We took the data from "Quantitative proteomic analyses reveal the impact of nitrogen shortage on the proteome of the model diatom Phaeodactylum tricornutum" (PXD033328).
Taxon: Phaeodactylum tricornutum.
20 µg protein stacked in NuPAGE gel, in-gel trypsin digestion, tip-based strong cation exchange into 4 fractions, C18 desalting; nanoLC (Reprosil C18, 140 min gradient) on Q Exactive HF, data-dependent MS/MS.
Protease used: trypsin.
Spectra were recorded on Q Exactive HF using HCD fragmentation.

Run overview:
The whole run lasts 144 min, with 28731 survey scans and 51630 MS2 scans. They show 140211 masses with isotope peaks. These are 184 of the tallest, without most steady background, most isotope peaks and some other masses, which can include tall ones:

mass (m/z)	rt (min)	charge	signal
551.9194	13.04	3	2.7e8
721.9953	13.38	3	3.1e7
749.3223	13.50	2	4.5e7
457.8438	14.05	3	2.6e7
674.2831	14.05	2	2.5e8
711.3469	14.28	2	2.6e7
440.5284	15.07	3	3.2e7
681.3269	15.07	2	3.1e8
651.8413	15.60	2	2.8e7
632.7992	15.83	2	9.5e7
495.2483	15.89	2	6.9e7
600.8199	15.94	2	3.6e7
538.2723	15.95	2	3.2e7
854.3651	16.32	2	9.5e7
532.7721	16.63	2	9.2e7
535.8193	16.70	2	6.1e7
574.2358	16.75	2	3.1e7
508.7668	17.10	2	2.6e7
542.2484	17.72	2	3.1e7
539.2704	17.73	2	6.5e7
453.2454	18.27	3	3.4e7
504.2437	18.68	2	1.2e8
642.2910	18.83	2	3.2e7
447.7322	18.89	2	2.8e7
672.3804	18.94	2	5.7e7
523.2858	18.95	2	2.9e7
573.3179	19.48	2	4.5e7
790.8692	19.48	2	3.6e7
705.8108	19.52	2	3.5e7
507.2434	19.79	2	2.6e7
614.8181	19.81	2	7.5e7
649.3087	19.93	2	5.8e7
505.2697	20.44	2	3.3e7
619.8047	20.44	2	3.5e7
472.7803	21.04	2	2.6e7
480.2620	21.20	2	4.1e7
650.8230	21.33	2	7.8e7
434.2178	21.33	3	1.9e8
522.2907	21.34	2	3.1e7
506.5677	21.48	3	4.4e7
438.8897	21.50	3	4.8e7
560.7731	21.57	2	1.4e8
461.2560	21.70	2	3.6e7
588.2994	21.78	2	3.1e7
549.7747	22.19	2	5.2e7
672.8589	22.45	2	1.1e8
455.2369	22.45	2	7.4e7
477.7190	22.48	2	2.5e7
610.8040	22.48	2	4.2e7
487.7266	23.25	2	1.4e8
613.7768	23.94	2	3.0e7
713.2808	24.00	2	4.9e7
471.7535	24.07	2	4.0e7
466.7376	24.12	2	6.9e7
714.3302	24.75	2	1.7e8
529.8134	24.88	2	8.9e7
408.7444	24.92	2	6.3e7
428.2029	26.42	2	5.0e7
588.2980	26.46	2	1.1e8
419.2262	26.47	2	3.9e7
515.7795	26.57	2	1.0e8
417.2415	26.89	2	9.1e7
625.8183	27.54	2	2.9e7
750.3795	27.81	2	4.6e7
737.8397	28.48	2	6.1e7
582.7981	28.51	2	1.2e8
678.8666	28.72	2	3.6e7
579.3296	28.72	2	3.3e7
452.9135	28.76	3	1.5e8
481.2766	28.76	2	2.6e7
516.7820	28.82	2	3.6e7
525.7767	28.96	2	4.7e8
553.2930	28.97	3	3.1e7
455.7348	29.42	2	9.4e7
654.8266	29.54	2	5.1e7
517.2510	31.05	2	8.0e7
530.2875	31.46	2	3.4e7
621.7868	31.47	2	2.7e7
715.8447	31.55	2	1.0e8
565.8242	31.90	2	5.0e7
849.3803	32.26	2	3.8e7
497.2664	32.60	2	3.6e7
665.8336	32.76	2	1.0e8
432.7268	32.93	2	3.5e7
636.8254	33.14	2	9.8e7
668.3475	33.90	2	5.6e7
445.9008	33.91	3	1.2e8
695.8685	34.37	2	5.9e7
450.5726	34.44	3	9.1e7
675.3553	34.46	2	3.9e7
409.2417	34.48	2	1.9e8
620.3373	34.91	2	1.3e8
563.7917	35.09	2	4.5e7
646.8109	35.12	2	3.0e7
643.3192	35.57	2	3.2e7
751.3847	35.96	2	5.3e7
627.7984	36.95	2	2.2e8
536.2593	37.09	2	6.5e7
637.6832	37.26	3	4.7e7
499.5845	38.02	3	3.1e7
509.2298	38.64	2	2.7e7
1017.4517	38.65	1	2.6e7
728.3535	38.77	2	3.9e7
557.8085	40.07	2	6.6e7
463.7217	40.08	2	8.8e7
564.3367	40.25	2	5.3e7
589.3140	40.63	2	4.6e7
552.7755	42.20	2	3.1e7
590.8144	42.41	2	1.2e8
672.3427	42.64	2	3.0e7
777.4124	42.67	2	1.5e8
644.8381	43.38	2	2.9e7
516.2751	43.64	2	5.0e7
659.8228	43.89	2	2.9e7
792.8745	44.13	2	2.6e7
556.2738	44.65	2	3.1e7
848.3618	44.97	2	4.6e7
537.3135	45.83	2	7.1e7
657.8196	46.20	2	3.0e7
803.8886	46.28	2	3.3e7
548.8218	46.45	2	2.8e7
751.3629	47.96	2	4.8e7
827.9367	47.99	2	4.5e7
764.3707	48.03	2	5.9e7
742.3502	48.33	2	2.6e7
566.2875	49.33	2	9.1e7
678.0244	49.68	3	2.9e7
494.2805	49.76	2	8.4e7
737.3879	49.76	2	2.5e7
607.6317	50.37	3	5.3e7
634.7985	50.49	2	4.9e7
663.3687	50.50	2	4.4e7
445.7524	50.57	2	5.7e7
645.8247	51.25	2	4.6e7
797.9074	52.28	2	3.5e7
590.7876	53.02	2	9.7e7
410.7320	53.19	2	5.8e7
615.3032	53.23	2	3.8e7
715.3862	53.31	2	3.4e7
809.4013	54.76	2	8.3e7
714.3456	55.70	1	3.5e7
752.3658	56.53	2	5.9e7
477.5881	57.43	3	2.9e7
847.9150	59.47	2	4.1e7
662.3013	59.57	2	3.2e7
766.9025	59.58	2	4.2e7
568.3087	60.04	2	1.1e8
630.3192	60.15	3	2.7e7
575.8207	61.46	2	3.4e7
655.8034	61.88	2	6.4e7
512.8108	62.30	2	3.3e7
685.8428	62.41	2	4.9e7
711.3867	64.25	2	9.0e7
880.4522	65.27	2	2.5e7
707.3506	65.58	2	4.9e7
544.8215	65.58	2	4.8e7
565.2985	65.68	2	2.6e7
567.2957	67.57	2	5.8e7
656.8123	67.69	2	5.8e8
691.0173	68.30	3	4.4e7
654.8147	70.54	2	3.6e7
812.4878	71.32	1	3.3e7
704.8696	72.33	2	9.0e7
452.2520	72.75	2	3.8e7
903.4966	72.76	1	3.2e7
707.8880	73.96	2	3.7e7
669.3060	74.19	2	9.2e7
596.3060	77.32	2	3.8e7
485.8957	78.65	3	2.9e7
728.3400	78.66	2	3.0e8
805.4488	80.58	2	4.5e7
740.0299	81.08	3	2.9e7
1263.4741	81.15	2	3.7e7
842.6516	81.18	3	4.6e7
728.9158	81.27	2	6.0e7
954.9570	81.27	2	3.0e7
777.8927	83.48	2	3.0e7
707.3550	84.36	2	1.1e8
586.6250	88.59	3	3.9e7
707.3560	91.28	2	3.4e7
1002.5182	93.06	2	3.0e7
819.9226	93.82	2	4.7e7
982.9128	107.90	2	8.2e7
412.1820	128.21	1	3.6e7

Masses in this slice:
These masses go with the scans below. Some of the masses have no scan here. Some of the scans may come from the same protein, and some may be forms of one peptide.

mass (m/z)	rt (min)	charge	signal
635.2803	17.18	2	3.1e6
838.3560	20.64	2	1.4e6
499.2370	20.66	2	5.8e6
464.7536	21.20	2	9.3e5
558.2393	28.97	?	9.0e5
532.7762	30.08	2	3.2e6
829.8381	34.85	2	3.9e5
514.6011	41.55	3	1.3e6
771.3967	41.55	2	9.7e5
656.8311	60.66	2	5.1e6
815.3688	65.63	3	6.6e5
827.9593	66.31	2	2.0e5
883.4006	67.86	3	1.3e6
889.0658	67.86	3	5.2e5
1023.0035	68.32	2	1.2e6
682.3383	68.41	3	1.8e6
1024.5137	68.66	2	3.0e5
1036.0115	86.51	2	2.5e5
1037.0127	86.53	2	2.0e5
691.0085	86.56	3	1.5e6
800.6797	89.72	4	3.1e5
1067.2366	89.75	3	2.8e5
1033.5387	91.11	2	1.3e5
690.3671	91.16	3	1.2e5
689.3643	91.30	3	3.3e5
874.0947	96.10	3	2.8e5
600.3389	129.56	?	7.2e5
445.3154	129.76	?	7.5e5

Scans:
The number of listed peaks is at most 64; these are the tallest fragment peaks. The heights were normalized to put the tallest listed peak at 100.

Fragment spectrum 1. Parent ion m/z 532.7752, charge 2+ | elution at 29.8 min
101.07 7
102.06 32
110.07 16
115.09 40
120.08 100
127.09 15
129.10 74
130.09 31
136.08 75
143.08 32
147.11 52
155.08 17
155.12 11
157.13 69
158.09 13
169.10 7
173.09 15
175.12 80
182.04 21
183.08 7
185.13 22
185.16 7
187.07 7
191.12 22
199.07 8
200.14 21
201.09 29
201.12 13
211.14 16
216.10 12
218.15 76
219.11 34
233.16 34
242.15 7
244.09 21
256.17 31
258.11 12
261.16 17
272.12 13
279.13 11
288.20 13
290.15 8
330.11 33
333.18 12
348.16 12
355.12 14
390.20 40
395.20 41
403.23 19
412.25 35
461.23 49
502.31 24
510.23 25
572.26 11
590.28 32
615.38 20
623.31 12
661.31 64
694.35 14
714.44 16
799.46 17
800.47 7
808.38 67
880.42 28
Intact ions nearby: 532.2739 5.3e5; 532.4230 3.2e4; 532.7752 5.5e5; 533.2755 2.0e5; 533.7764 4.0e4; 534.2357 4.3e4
Peptide matches:
* AAIFAEAGDAK as its M+1 isotope, 99%
Source protein: glutamate synthase (ferredoxin) (GltX, B7GAZ5)
Matched peaks: {"102.06": "imm(E)", "115.09": "a2", "120.08": "imm(F)", "129.10": "y1-H2O", "130.09": "y1-NH3", "143.08": "b2", "147.11": "y1", "200.14": "y2-H2O", "201.12": "y2-NH3", "218.15": "y2", "244.09": "internal AGD", "256.17": "b3", "258.11": "internal EAG", "272.12": "internal AEA", "333.18": "y3", "348.16": "internal FAE", "390.20": "y4", "403.23": "b4", "461.23": "y5", "572.26": "y6-H2O", "590.28": "y6", "661.31": "y7", "808.38": "y8"}

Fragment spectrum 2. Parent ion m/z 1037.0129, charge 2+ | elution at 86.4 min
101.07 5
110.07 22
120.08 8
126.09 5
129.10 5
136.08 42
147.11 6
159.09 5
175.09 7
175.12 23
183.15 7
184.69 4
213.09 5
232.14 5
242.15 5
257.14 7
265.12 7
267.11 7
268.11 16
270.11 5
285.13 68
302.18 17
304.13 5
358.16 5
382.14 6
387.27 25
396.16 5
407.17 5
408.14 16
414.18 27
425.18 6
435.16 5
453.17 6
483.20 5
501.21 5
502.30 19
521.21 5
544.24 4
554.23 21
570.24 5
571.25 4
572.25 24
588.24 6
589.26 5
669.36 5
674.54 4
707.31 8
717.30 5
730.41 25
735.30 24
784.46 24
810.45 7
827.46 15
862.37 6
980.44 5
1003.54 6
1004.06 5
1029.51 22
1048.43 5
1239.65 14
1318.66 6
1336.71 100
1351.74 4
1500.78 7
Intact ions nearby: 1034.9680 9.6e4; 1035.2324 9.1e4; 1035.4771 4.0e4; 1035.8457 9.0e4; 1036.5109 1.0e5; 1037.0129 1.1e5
Peptide matches:
* FHESAYPPIPSDLDDLVR as its M+2 isotope, 99%
Source protein: glutamate synthase (ferredoxin) (GltX, B7GAZ5)
Matched peaks: {"110.07": "imm(H)", "120.08": "imm(F)", "136.08": "imm(Y)", "175.12": "y1", "257.14": "a2", "267.11": "internal HE", "285.13": "b2", "387.27": "y3", "396.16": "b3-H2O", "414.18": "b3", "483.20": "b4-H2O", "501.21": "b4", "502.30": "y4", "554.23": "b5-H2O", "572.25": "b5", "707.31": "a6", "717.30": "b6-H2O", "730.41": "y6", "735.30": "b6", "1029.51": "y9", "1239.65": "y11", "1336.71": "y12"}

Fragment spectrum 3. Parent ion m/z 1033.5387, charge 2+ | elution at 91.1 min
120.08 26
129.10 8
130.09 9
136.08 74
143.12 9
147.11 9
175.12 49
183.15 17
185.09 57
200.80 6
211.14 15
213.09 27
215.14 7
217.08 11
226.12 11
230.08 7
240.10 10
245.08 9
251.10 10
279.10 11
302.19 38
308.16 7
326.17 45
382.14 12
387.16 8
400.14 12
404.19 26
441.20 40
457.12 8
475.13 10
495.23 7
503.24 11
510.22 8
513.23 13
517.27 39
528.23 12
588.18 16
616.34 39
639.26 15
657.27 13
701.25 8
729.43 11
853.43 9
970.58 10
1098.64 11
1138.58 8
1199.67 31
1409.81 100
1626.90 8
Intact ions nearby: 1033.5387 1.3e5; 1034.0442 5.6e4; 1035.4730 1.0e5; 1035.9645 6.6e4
Peptide matches:
* DPLDSEPITQQLIVINDR, 99%
Source protein: glutamate synthase (ferredoxin) (GltX, B7GAZ5)
Matched peaks: {"175.12": "y1", "183.15": "internal PL-CO", "185.09": "a2", "211.14": "internal PL", "213.09": "b2", "215.14": "internal IT", "217.08": "internal SE", "230.08": "internal ND", "308.16": "b3-H2O", "326.17": "b3", "387.16": "y3-NH3", "404.19": "y3", "441.20": "b4", "510.22": "b5-H2O", "517.27": "y4", "528.23": "b5", "616.34": "y5", "639.26": "b6-H2O", "657.27": "b6", "729.43": "y6", "970.58": "y8", "1098.64": "y9", "1199.67": "y10", "1409.81": "y12"}

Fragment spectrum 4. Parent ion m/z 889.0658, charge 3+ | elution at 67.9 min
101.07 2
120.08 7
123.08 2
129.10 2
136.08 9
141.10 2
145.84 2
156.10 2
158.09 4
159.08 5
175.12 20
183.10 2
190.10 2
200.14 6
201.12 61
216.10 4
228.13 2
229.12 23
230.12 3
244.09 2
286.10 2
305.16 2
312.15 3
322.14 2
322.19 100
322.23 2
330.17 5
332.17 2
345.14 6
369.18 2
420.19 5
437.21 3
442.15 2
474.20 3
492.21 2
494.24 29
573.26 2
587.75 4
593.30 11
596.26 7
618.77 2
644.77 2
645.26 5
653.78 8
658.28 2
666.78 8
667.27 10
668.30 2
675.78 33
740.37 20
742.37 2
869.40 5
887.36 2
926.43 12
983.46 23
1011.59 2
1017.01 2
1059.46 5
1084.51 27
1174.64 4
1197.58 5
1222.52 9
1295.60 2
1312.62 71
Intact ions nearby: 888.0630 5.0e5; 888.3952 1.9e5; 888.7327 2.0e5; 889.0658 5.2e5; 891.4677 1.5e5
Peptide matches:
* TAPC(cam)DDSGC(cam)EALPDRTQTPRDFR, 35%
Matched peaks: {"101.07": "imm(Q)", "120.08": "imm(F)", "158.09": "y1-NH3", "175.12": "y1", "305.16": "y2-NH3", "322.19": "y2", "420.19": "y3-NH3", "437.21": "y3", "474.20": "internal C(cam)EAL"}

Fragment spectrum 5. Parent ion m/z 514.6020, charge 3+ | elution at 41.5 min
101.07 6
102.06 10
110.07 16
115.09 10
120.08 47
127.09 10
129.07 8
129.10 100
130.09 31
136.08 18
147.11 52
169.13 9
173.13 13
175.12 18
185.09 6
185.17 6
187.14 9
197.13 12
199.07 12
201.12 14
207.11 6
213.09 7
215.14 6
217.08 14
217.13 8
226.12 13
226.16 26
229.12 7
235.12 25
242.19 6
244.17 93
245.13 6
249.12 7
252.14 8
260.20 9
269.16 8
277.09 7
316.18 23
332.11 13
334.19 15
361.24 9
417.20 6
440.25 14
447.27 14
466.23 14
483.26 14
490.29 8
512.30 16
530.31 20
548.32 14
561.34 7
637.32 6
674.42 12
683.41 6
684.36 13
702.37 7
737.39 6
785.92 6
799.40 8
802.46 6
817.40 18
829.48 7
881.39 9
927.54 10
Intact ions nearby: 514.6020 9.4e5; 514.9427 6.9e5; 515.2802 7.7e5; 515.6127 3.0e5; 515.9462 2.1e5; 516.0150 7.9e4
Peptide matches:
* HPVLTLDEM(ox)ETLK, 99%
Source protein: glutamate synthase (ferredoxin) (GltX, B7GAZ5)
Matched peaks: {"102.06": "imm(E)", "110.07": "imm(H)", "129.10": "y1-H2O", "130.09": "y1-NH3", "147.11": "y1", "235.12": "b2", "242.19": "y2-H2O", "260.20": "y2", "316.18": "b3-H2O", "334.19": "b3", "361.24": "y3", "447.27": "b4", "490.29": "y4", "530.31": "b5-H2O", "548.32": "b5", "637.32": "y5", "702.37": "y6-CH4SO", "817.40": "y7-CH4SO", "881.39": "y7"}

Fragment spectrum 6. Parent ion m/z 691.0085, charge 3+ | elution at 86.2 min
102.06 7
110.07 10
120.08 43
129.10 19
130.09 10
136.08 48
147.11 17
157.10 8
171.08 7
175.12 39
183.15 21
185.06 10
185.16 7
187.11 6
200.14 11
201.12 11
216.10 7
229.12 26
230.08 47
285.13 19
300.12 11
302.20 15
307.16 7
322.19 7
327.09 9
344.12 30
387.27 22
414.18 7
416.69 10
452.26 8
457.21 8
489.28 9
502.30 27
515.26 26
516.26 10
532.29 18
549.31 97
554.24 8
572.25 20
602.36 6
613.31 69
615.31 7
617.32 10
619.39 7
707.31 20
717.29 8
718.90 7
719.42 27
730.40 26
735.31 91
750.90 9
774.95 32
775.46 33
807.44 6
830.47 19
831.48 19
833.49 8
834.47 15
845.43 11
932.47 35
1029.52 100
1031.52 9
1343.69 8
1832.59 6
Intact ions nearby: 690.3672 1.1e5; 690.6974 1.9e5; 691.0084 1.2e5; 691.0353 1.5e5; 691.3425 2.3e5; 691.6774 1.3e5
Peptide matches:
* FHESAYPPIPSDLDDLVR, 99%
Source protein: glutamate synthase (ferredoxin) (GltX, B7GAZ5)
Matched peaks: {"102.06": "imm(E)", "110.07": "imm(H)", "120.08": "imm(F)", "136.08": "imm(Y)", "175.12": "y1", "201.12": "internal DL-CO", "229.12": "internal DL", "285.13": "b2", "300.12": "internal PSD", "387.27": "y3", "414.18": "b3", "416.69": "b7^2", "502.30": "y4", "515.26": "y9^2", "554.24": "b5-H2O", "572.25": "b5", "617.32": "y5", "707.31": "a6", "730.40": "y6", "735.31": "b6", "845.43": "y7", "932.47": "y8", "1029.52": "y9"}

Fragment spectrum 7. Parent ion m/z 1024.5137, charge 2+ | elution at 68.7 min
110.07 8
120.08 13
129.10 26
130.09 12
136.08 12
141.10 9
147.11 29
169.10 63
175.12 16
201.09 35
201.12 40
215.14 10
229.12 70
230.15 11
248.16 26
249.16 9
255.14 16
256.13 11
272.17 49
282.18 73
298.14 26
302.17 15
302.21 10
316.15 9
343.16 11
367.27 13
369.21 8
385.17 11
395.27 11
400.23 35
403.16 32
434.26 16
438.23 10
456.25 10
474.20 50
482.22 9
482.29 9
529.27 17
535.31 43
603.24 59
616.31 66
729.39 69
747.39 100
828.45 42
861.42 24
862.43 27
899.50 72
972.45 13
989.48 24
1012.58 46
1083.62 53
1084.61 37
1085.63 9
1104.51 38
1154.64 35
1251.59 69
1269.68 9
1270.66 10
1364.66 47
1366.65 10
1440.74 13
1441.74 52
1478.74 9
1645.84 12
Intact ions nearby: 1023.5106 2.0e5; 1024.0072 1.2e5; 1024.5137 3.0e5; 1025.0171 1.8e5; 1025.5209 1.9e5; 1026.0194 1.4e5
Peptide matches:
* EALGSM(ox)GNDAALAVLSEQPR as its M+3 isotope, 90%
Source protein: glutamate synthase (ferredoxin) (GltX, B7GAZ5)
Matched peaks: {"175.12": "y1", "201.09": "b2", "255.14": "y2-NH3", "272.17": "y2", "400.23": "y3", "529.27": "y4", "616.31": "y5", "729.39": "y6", "828.45": "y7", "899.50": "y8", "1012.58": "y9", "1083.62": "y10", "1269.68": "y12", "1440.74": "y14", "1441.74": "y14+i"}

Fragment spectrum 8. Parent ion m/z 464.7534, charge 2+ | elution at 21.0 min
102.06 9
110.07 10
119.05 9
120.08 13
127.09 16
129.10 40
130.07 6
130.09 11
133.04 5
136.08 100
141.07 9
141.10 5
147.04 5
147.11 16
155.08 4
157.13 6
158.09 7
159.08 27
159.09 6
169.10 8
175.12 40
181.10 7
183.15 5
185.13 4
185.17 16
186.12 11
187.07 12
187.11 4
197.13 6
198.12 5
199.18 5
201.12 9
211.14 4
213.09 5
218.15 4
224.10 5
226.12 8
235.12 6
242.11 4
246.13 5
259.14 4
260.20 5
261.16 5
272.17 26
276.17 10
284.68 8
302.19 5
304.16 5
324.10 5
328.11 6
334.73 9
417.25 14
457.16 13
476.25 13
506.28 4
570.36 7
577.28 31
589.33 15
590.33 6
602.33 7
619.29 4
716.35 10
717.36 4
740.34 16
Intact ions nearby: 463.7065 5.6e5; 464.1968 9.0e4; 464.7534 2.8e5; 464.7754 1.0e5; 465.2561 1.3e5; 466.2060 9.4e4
Peptide matches:
* IVPDDEIK, 80%
Source protein: glutamate synthase (ferredoxin) (GltX, B7GAZ5), if the peptide is right
Matched peaks: {"102.06": "imm(E)", "129.10": "y1-H2O", "130.09": "y1-NH3", "147.11": "y1", "185.17": "a2", "260.20": "y2", "619.29": "y5", "716.35": "y6"}

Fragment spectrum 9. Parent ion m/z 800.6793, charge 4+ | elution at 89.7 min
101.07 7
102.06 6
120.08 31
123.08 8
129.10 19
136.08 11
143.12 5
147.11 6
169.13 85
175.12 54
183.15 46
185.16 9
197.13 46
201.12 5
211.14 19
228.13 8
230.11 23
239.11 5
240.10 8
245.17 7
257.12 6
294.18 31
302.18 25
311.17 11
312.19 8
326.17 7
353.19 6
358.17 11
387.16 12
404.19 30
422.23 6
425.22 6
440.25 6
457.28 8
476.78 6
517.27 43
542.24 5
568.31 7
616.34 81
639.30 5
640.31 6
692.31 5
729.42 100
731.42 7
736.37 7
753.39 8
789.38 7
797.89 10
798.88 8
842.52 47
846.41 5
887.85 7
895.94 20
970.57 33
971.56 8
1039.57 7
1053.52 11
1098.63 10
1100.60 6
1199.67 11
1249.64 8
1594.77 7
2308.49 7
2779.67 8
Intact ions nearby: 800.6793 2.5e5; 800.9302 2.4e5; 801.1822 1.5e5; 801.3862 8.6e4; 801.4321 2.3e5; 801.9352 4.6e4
Compared with scan 3, this peptide measures about 1133.63 Da heavier. Shared peaks include that scan's y1, y3, y4, y5, y6, y8, y9 and y10.
Peptide matches:
* PVPVNNSQLGKDPLDSEPITQQLIVINDR, 90%
Source protein: glutamate synthase (ferredoxin) (GltX, B7GAZ5)
Matched peaks: {"101.07": "imm(Q)", "102.06": "imm(E)", "169.13": "a2", "175.12": "y1", "183.15": "internal PL-CO", "197.13": "b2", "211.14": "internal PL", "228.13": "internal IN", "230.11": "internal TQ", "257.12": "internal QQ", "294.18": "b3", "311.17": "internal PVN", "312.19": "internal PIT", "326.17": "internal DPL", "358.17": "internal TQQ", "387.16": "y3-NH3", "404.19": "y3", "425.22": "internal PVNN", "440.25": "internal PITQ", "476.78": "y8-H2O^2", "517.27": "y4", "542.24": "internal PLDSE", "568.31": "internal PITQQ", "616.34": "y5", "639.30": "internal PLDSEP", "640.31": "internal PVNNSQ", "729.42": "y6", "842.52": "y7", "895.94": "b17^2", "970.57": "y8", "1098.63": "y9", "1199.67": "y10", "1249.64": "b12"}

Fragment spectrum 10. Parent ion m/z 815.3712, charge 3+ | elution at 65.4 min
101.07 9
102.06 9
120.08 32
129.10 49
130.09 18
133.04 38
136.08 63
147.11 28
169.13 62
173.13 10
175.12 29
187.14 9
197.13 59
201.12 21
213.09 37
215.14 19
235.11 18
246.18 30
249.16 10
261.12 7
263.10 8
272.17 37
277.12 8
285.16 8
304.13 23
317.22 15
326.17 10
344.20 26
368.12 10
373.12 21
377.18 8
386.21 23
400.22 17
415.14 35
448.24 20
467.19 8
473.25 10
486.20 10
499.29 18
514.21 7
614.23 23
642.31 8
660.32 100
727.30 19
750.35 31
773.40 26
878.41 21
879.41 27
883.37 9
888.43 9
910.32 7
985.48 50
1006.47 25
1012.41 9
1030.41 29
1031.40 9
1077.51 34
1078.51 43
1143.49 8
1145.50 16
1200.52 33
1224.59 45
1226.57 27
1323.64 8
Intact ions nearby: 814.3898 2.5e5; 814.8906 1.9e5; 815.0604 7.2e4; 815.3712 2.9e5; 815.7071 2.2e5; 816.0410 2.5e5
Peptide matches:
* DDHVM(ox)LSSEIGVC(cam)PDIPDSDVK, 99%
Source protein: glutamate synthase (ferredoxin) (GltX, B7GAZ5)
Matched peaks: {"102.06": "imm(E)", "129.10": "y1-H2O", "130.09": "y1-NH3", "133.04": "imm(C(cam))", "147.11": "y1", "246.18": "y2", "326.17": "internal PDI", "368.12": "b3", "373.12": "internal C(cam)PD", "415.14": "internal PDSD", "448.24": "y4", "467.19": "b4", "514.21": "internal PDSDV", "614.23": "b5", "642.31": "y6-H2O", "660.32": "y6", "727.30": "b6", "773.40": "y7", "883.37": "b8-H2O", "888.43": "y8", "985.48": "y9", "1012.41": "b9-H2O", "1030.41": "b9", "1143.49": "b10", "1145.50": "y10", "1200.52": "b11", "1226.57": "y11-H2O"}

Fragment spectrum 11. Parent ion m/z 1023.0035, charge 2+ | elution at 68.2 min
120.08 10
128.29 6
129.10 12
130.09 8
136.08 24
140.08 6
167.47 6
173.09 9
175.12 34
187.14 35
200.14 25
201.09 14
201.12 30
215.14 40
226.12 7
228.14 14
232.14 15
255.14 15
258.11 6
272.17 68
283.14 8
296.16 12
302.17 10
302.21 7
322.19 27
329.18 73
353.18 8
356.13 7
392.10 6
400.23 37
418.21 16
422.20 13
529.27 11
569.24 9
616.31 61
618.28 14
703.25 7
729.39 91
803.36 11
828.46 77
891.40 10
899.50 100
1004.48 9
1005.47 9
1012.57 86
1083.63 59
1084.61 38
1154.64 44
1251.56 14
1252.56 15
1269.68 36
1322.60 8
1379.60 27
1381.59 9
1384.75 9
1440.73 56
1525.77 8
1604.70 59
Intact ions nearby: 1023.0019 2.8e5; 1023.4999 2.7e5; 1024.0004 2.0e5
Peptide matches:
* EALGSM(ox)GNDAALAVLSEQPR, 99%
Source protein: glutamate synthase (ferredoxin) (GltX, B7GAZ5)
Matched peaks: {"173.09": "a2", "175.12": "y1", "201.09": "b2", "201.12": "internal LS", "226.12": "internal QP", "255.14": "y2-NH3", "258.11": "internal EQ", "272.17": "y2", "296.16": "b3-H2O", "353.18": "b4-H2O", "400.23": "y3", "529.27": "y4", "616.31": "y5", "729.39": "y6", "828.46": "y7", "899.50": "y8", "1012.57": "y9", "1083.63": "y10", "1154.64": "y11", "1269.68": "y12", "1440.73": "y14"}
Likely also present: TINLPQGASC(cam)LC(cam)LAEGEGR (2+, m/z 1023.49): b2 215.14, y2 232.14, b3 329.18, y4 418.21, y8 891.40, y9 1004.48, y13 1379.60

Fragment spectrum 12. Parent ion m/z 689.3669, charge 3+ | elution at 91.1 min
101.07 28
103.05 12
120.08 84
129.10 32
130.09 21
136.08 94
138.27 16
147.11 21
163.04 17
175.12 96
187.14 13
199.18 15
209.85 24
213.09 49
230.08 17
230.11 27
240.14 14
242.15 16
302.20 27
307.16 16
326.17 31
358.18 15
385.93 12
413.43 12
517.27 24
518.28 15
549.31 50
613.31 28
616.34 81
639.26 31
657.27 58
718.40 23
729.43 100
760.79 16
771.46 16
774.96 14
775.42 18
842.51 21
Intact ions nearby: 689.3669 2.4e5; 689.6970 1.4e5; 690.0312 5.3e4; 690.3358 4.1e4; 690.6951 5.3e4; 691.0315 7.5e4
Same neutral mass as scan 3, in a different charge state and at about the same time. The peaks in common include scan 3's b2, b3, b6, y1, y4, y5 and y6.
Peptide matches:
* DPLDSEPITQQLIVINDR, 90%
Source protein: glutamate synthase (ferredoxin) (GltX, B7GAZ5)
Matched peaks: {"101.07": "imm(Q)", "175.12": "y1", "213.09": "b2", "230.08": "internal ND", "230.11": "internal TQ", "242.15": "internal QL", "326.17": "b3", "517.27": "y4", "616.34": "y5", "639.26": "b6-H2O", "657.27": "b6", "729.43": "y6", "842.51": "y7"}

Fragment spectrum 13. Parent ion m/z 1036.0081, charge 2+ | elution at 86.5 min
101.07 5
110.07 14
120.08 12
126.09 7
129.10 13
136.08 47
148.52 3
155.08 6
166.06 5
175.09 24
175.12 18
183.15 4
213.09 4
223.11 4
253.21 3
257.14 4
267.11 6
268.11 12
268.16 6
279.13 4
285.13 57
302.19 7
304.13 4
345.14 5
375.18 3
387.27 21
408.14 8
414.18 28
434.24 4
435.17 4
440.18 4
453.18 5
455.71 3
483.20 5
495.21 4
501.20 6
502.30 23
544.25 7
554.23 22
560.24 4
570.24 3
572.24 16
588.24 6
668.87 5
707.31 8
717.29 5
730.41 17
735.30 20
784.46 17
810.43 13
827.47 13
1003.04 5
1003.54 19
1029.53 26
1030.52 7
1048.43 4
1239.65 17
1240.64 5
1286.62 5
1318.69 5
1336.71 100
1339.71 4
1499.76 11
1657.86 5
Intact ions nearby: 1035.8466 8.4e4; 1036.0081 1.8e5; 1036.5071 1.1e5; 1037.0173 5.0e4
Same neutral mass as scan 6, in a different charge state and at about the same time. Shared peaks include that scan's b3, b5, b6, y1, y3, y4, y6 and y9.
Peptide matches:
* FHESAYPPIPSDLDDLVR, 99%
Source protein: glutamate synthase (ferredoxin) (GltX, B7GAZ5)
Matched peaks: {"110.07": "imm(H)", "120.08": "imm(F)", "136.08": "imm(Y)", "175.12": "y1", "257.14": "a2", "267.11": "internal HE", "285.13": "b2", "387.27": "y3", "414.18": "b3", "483.20": "b4-H2O", "501.20": "b4", "502.30": "y4", "544.25": "a5", "554.23": "b5-H2O", "572.24": "b5", "668.87": "y12^2", "707.31": "a6", "717.29": "b6-H2O", "730.41": "y6", "735.30": "b6", "1029.53": "y9", "1239.65": "y11", "1318.69": "y12-H2O", "1336.71": "y12", "1499.76": "y13", "1657.86": "y15"}

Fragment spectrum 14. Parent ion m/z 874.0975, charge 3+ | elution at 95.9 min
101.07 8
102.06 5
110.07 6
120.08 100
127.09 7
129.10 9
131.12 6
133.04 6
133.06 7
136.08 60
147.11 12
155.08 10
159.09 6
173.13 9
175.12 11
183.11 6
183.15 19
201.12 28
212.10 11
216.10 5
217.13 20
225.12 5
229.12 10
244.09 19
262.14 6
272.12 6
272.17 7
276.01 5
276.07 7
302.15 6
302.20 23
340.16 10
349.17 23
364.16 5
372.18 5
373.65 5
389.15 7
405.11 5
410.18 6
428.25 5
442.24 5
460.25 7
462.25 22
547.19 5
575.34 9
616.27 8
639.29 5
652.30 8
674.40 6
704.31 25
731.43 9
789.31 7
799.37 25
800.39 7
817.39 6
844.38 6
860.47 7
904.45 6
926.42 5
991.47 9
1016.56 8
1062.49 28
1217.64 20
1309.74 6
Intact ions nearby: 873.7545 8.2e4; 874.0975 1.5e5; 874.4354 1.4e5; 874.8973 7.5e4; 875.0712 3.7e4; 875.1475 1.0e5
Peptide matches:
* IC(cam)DEAAEAIQGPFGGSGVEGVILSDK as its M+1 isotope, 90%
Source protein: glutamate synthase (ferredoxin) (GltX, B7GAZ5)
Matched peaks: {"101.07": "imm(Q)", "102.06": "imm(E)", "120.08": "imm(F)", "129.10": "y1-H2O", "133.04": "imm(C(cam))", "147.11": "y1", "262.14": "y2", "272.12": "internal EAA", "302.15": "internal GPF", "349.17": "y3", "389.15": "b3", "405.11": "internal C(cam)DE", "462.25": "y4", "575.34": "y5", "674.40": "y6", "731.43": "y7", "789.31": "b7", "860.47": "y8", "1016.56": "y10", "1217.64": "y13"}

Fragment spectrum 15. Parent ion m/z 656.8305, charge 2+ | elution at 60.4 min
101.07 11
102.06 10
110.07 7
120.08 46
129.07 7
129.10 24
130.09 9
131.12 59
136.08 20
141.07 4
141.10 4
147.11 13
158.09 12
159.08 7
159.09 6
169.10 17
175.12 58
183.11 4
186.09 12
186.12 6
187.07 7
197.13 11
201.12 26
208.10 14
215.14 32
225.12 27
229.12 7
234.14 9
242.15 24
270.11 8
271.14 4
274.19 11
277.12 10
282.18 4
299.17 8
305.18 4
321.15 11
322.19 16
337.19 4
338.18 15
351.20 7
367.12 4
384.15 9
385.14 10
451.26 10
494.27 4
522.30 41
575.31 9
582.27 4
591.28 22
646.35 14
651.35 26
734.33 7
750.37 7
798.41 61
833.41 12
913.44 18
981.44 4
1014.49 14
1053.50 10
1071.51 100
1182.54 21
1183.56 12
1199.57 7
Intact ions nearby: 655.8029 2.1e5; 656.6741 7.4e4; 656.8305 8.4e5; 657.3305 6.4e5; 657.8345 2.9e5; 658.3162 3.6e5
Peptide matches:
* IQGTDFEALYR, 99%
Source protein: glutamate synthase (ferredoxin) (GltX, B7GAZ5)
Matched peaks: {"101.07": "imm(Q)", "102.06": "imm(E)", "120.08": "imm(F)", "136.08": "imm(Y)", "141.07": "internal GT-H2O", "158.09": "y1-NH3", "159.08": "internal GT", "175.12": "y1", "186.09": "internal QG", "225.12": "b2-NH3", "242.15": "b2", "277.12": "internal FE", "299.17": "b3", "321.15": "y2-NH3", "338.18": "y2", "451.26": "y3", "522.30": "y4", "591.28": "y10-H2O^2", "651.35": "y5", "798.41": "y6", "913.44": "y7", "1014.49": "y8", "1053.50": "y9-H2O", "1071.51": "y9", "1182.54": "y10-NH3", "1199.57": "y10"}

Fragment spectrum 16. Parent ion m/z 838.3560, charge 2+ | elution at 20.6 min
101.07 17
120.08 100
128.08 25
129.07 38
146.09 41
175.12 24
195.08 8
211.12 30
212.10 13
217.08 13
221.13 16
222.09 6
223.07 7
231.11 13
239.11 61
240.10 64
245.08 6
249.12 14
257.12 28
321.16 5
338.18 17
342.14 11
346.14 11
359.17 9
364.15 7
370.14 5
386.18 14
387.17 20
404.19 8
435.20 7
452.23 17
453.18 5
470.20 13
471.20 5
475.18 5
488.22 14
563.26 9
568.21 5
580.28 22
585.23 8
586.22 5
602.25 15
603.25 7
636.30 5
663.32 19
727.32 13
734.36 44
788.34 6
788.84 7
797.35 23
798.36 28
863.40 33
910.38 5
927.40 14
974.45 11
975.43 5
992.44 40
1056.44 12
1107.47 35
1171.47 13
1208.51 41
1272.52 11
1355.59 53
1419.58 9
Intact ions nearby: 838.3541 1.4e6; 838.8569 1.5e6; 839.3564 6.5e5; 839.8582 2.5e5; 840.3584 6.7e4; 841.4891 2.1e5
Peptide matches:
* QQFTDEEAM(ox)QNYR, 99%
Source protein: glutamate synthase (ferredoxin) (GltX, B7GAZ5)
Matched peaks: {"101.07": "a1", "120.08": "imm(F)", "175.12": "y1", "217.08": "internal TD", "221.13": "internal FT-CO", "231.11": "internal FT-H2O", "239.11": "b2-H2O", "240.10": "b2-NH3", "245.08": "internal DE", "249.12": "internal FT", "257.12": "b2", "321.16": "y2-NH3", "338.18": "y2", "346.14": "internal FTD-H2O", "364.15": "internal FTD", "386.18": "b3-H2O", "387.17": "b3-NH3", "404.19": "b3", "435.20": "y3-NH3", "452.23": "y3", "488.22": "b4-NH3", "563.26": "y4-NH3", "580.28": "y4", "602.25": "b5-H2O", "663.32": "y5-CH4SO", "727.32": "y5", "734.36": "y6-CH4SO", "798.36": "y6", "863.40": "y7-CH4SO", "910.38": "y7-NH3", "927.40": "y7", "992.44": "y8-CH4SO", "1056.44": "y8", "1107.47": "y9-CH4SO", "1171.47": "y9", "1208.51": "y10-CH4SO", "1272.52": "y10", "1355.59": "y11-CH4SO", "1419.58": "y11"}

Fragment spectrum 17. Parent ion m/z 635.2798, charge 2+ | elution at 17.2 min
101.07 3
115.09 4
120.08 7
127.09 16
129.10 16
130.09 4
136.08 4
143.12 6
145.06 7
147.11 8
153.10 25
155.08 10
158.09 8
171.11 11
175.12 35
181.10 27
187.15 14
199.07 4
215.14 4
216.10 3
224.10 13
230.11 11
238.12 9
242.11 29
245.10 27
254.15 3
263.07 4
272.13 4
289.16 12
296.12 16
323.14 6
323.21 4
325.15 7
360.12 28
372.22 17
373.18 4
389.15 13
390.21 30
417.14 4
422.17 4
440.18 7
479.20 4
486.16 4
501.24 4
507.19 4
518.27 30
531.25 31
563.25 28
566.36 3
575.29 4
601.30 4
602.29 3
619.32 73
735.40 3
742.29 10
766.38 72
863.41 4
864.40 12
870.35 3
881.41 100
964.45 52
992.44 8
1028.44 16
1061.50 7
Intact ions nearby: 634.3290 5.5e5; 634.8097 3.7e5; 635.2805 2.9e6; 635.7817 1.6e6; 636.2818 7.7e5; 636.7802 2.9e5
Peptide matches:
* SGPM(ox)DFTQTNR, 99%
Source protein: glutamate synthase (ferredoxin) (GltX, B7GAZ5)
Matched peaks: {"101.07": "imm(Q)", "120.08": "imm(F)", "127.09": "internal GP-CO", "145.06": "b2", "155.08": "internal GP", "158.09": "y1-NH3", "175.12": "y1", "216.10": "internal TN", "224.10": "b3-H2O", "230.11": "internal TQ", "242.11": "b3", "245.10": "internal PM(ox)", "263.07": "internal M(ox)D", "272.13": "y2-NH3", "289.16": "y2", "325.15": "b4-CH4SO", "360.12": "internal PM(ox)D", "373.18": "y3-NH3", "389.15": "b4", "390.21": "y3", "417.14": "internal GPM(ox)D", "440.18": "b5-CH4SO", "486.16": "b5-H2O", "501.24": "y4-NH3", "507.19": "internal PM(ox)DF", "518.27": "y4", "531.25": "y9-CH4SO^2", "563.25": "y9^2", "601.30": "y5-H2O", "602.29": "y5-NH3", "619.32": "y5", "766.38": "y6", "863.41": "y7-H2O", "881.41": "y7", "964.45": "y8-CH4SO", "1028.44": "y8", "1061.50": "y9-CH4SO"}

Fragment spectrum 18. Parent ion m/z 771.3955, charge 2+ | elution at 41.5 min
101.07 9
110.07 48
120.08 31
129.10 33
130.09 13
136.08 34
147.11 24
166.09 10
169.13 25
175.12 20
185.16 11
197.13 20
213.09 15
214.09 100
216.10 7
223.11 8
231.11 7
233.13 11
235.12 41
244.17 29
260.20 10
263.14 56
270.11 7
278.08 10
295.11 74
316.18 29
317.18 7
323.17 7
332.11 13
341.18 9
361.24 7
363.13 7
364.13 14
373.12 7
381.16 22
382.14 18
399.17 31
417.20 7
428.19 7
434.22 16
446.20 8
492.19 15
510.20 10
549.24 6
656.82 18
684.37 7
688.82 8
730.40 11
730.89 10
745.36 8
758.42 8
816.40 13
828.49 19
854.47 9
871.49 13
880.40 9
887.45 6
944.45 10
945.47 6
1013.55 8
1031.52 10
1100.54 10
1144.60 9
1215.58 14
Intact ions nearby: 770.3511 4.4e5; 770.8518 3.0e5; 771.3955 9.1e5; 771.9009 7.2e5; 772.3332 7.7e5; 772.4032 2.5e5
Same neutral mass as scan 5, in a different charge state and at about the same time. Recurring here: that scan's b2, y1, y2 and y3.
Peptide matches:
* HPVLTLDEM(ox)ETLK, 90%
Source protein: glutamate synthase (ferredoxin) (GltX, B7GAZ5)
Matched peaks: {"110.07": "imm(H)", "129.10": "y1-H2O", "130.09": "y1-NH3", "147.11": "y1", "235.12": "b2", "260.20": "y2", "316.18": "b3-H2O", "361.24": "y3", "758.42": "b7-H2O", "887.45": "b8-H2O"}

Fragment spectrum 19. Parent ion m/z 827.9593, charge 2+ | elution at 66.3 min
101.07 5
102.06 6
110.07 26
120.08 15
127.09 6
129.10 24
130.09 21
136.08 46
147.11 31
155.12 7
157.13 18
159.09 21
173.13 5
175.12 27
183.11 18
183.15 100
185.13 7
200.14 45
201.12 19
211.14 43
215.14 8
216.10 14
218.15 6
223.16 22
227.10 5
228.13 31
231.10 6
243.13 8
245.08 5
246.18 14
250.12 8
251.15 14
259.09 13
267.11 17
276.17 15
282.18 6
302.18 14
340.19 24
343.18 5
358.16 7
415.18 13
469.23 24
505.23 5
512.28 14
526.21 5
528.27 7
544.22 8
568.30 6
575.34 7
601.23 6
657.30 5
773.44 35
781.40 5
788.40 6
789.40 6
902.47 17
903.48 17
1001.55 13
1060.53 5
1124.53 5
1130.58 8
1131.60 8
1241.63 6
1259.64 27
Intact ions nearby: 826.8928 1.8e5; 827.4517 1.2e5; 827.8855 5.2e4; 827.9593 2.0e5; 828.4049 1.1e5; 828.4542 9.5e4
Peptide matches:
* AIPIEEVEPTSEIVK as its M+1 isotope, 90%
Source protein: glutamate synthase (ferredoxin) (GltX, B7GAZ5)
Matched peaks: {"102.06": "imm(E)", "129.10": "y1-H2O", "130.09": "y1-NH3", "147.11": "y1", "157.13": "a2", "185.13": "b2", "246.18": "y2", "282.18": "b3", "340.19": "internal PIE", "358.16": "internal EEV", "415.18": "internal EPTS", "469.23": "internal PIEE", "528.27": "internal PTSEI", "568.30": "internal PIEEV", "575.34": "y5", "773.44": "y7", "902.47": "y8", "903.48": "y8+i", "1001.55": "y9", "1130.58": "y10", "1241.63": "y11-H2O", "1259.64": "y11"}

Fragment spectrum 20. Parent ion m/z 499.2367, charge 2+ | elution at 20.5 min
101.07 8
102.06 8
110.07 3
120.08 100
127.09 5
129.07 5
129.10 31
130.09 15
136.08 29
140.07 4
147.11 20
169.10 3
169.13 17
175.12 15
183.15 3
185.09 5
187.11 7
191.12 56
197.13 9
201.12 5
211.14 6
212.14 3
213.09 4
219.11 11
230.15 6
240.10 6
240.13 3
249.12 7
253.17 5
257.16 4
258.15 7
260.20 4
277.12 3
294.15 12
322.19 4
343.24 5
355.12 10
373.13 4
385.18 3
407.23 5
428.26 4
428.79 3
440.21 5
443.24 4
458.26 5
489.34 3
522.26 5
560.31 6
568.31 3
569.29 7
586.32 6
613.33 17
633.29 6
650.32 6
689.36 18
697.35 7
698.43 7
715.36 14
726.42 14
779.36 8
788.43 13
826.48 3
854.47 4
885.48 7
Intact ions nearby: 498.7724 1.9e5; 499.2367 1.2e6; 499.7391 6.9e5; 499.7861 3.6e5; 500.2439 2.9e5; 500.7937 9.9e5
Peptide matches:
* AFEQDLM(ox)K, 99%
Source protein: glutamate synthase (ferredoxin) (GltX, B7GAZ5)
Matched peaks: {"101.07": "imm(Q)", "102.06": "imm(E)", "120.08": "imm(F)", "129.10": "y1-H2O", "130.09": "y1-NH3", "147.11": "y1", "191.12": "a2", "219.11": "b2", "230.15": "y2-CH4SO", "294.15": "y2", "343.24": "y3-CH4SO", "355.12": "internal EQD-H2O", "373.13": "internal EQD", "407.23": "y3", "458.26": "y4-CH4SO", "522.26": "y4", "586.32": "y5-CH4SO", "633.29": "y5-NH3", "650.32": "y5", "715.36": "y6-CH4SO", "779.36": "y6"}

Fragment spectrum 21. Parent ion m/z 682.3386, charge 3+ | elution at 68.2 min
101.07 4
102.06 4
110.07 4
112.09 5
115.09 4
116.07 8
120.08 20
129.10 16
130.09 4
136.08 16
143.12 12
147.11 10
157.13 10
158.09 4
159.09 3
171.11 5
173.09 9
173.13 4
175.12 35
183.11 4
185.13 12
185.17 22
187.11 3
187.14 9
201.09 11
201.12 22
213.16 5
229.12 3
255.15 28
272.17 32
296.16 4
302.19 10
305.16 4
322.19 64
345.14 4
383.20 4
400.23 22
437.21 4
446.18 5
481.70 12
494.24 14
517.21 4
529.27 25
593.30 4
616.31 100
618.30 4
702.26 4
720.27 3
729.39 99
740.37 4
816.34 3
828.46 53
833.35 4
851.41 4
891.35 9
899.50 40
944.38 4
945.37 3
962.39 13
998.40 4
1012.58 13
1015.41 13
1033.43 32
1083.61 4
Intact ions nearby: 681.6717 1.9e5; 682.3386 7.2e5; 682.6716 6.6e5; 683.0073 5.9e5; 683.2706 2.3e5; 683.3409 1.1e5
Same neutral mass as scan 11, at another charge and at about the same time. The peaks in common include scan 11's y3, y4, y5, y6, y7, y8, y9 and y10.
Peptide matches:
* EALGSM(ox)GNDAALAVLSEQPR, 99%
Source protein: glutamate synthase (ferredoxin) (GltX, B7GAZ5)
Matched peaks: {"101.07": "imm(Q)", "102.06": "a1", "112.09": "imm(R-NH3)", "143.12": "internal LG-CO", "157.13": "internal AL-CO", "158.09": "y1-NH3", "171.11": "internal LG", "173.09": "a2", "173.13": "internal LS-CO", "175.12": "y1", "183.11": "internal LS-H2O", "185.13": "internal AL", "185.17": "internal VL-CO", "201.09": "b2", "201.12": "internal LS", "213.16": "internal VL", "255.15": "y2-NH3", "272.17": "y2", "296.16": "b3-H2O", "345.14": "internal SEQ", "383.20": "y3-NH3", "400.23": "y3", "529.27": "y4", "616.31": "y5", "729.39": "y6", "828.46": "y7", "891.35": "b9", "899.50": "y8", "944.38": "b10-H2O", "945.37": "b10-NH3", "962.39": "b10", "1012.58": "y9", "1015.41": "b11-H2O", "1033.43": "b11", "1083.61": "y10"}

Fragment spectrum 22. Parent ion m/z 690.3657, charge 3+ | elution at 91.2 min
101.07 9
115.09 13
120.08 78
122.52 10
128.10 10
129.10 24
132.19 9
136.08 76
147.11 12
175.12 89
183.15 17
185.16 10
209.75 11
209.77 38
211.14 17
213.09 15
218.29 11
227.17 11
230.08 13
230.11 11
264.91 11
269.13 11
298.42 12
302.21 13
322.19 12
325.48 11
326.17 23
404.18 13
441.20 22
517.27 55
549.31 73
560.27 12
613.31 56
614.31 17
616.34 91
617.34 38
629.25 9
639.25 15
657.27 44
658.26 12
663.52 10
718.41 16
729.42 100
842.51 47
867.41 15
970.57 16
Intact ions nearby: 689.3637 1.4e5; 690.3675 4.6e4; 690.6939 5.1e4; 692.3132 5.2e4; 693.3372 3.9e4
Peptide matches:
* DPLDSEPITQQLIVINDR as its M+3 isotope, 98%
Source protein: glutamate synthase (ferredoxin) (GltX, B7GAZ5)
Matched peaks: {"101.07": "imm(Q)", "175.12": "y1", "183.15": "internal PL-CO", "211.14": "internal PL", "213.09": "b2", "227.17": "internal LI", "230.08": "internal ND", "230.11": "internal TQ", "326.17": "b3", "404.18": "y3", "441.20": "b4", "517.27": "y4", "616.34": "y5", "639.25": "b6-H2O", "657.27": "b6", "729.42": "y6", "842.51": "y7", "867.41": "b8", "970.57": "y8"}

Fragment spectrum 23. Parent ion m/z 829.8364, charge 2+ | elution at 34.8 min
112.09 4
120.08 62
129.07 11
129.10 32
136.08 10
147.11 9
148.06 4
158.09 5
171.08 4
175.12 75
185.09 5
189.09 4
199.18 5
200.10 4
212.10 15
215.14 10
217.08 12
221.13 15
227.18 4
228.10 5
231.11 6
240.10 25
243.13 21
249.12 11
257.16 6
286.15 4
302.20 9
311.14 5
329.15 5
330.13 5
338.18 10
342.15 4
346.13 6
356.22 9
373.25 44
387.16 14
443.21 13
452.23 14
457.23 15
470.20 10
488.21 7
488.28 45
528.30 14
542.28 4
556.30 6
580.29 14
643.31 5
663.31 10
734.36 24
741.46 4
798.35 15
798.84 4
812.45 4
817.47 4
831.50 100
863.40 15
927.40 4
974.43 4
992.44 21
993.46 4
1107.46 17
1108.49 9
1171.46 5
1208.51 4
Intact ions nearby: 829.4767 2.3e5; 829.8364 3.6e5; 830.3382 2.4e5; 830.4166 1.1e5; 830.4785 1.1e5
Compared with scan 16, this peptide measures about 17.04 Da lighter. Recurring here: that scan's y1, y2, y3, y4, y6, y7 and y9.
Peptide matches:
* (pyro)-QQFTDEEAM(ox)QNYR, 90%
Source protein: glutamate synthase (ferredoxin) (GltX, B7GAZ5)
Matched peaks: {"112.09": "imm(R-NH3)", "120.08": "imm(F)", "136.08": "imm(Y)", "158.09": "y1-NH3", "175.12": "y1", "212.10": "a2", "240.10": "b2", "330.13": "internal EEA", "338.18": "y2", "387.16": "b3", "452.23": "y3", "470.20": "b4-H2O", "488.21": "b4", "580.29": "y4", "663.31": "y5-CH4SO", "734.36": "y6-CH4SO", "798.35": "y6", "863.40": "y7-CH4SO", "927.40": "y7", "992.44": "y8-CH4SO", "1107.46": "y9-CH4SO", "1171.46": "y9", "1208.51": "y10-CH4SO"}

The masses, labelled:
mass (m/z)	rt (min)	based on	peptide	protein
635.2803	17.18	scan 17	SGPM(ox)DFTQTNR	GltX
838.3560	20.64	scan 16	QQFTDEEAM(ox)QNYR	GltX
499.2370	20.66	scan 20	AFEQDLM(ox)K	GltX
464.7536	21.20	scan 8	IVPDDEIK (uncertain)	GltX, if the peptide is right
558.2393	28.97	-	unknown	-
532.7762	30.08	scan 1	AAIFAEAGDAK as its M+1 isotope	GltX
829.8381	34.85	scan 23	(pyro)-QQFTDEEAM(ox)QNYR	GltX
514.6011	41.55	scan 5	HPVLTLDEM(ox)ETLK	GltX
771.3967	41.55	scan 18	HPVLTLDEM(ox)ETLK	GltX
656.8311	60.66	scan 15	IQGTDFEALYR	GltX
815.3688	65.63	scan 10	DDHVM(ox)LSSEIGVC(cam)PDIPDSDVK	GltX
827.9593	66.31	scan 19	AIPIEEVEPTSEIVK as its M+1 isotope	GltX
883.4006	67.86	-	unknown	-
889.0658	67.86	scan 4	TAPC(cam)DDSGC(cam)EALPDRTQTPRDFR (only a guess)	-
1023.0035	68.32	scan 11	EALGSM(ox)GNDAALAVLSEQPR	GltX
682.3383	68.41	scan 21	EALGSM(ox)GNDAALAVLSEQPR	GltX
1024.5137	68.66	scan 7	EALGSM(ox)GNDAALAVLSEQPR as its M+3 isotope	GltX
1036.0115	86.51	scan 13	FHESAYPPIPSDLDDLVR	GltX
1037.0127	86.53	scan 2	FHESAYPPIPSDLDDLVR as its M+2 isotope	GltX
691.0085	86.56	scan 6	FHESAYPPIPSDLDDLVR	GltX
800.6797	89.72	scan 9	PVPVNNSQLGKDPLDSEPITQQLIVINDR	GltX
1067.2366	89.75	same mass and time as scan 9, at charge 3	PVPVNNSQLGKDPLDSEPITQQLIVINDR	GltX
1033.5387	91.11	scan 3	DPLDSEPITQQLIVINDR	GltX
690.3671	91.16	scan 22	DPLDSEPITQQLIVINDR as its M+3 isotope	GltX
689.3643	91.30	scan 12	DPLDSEPITQQLIVINDR	GltX
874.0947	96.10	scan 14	IC(cam)DEAAEAIQGPFGGSGVEGVILSDK as its M+1 isotope	GltX
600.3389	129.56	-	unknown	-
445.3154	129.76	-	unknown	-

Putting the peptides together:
- Scans 1, 2, 3, 5, 6, 7, 9, 10, 11, 12, 13, 14, 15, 16, 17, 18, 19, 20, 21, 22 and 23: 13 peptides of glutamate synthase (ferredoxin) (GltX, B7GAZ5). These scans cover residues 194-222, 228-235, 448-469, 527-537, 562-581, 636-648, 686-711, 742-752, 792-804, 853-863, 868-885 and 950-964 of its 1591 residues. Scan 8 may belong here too.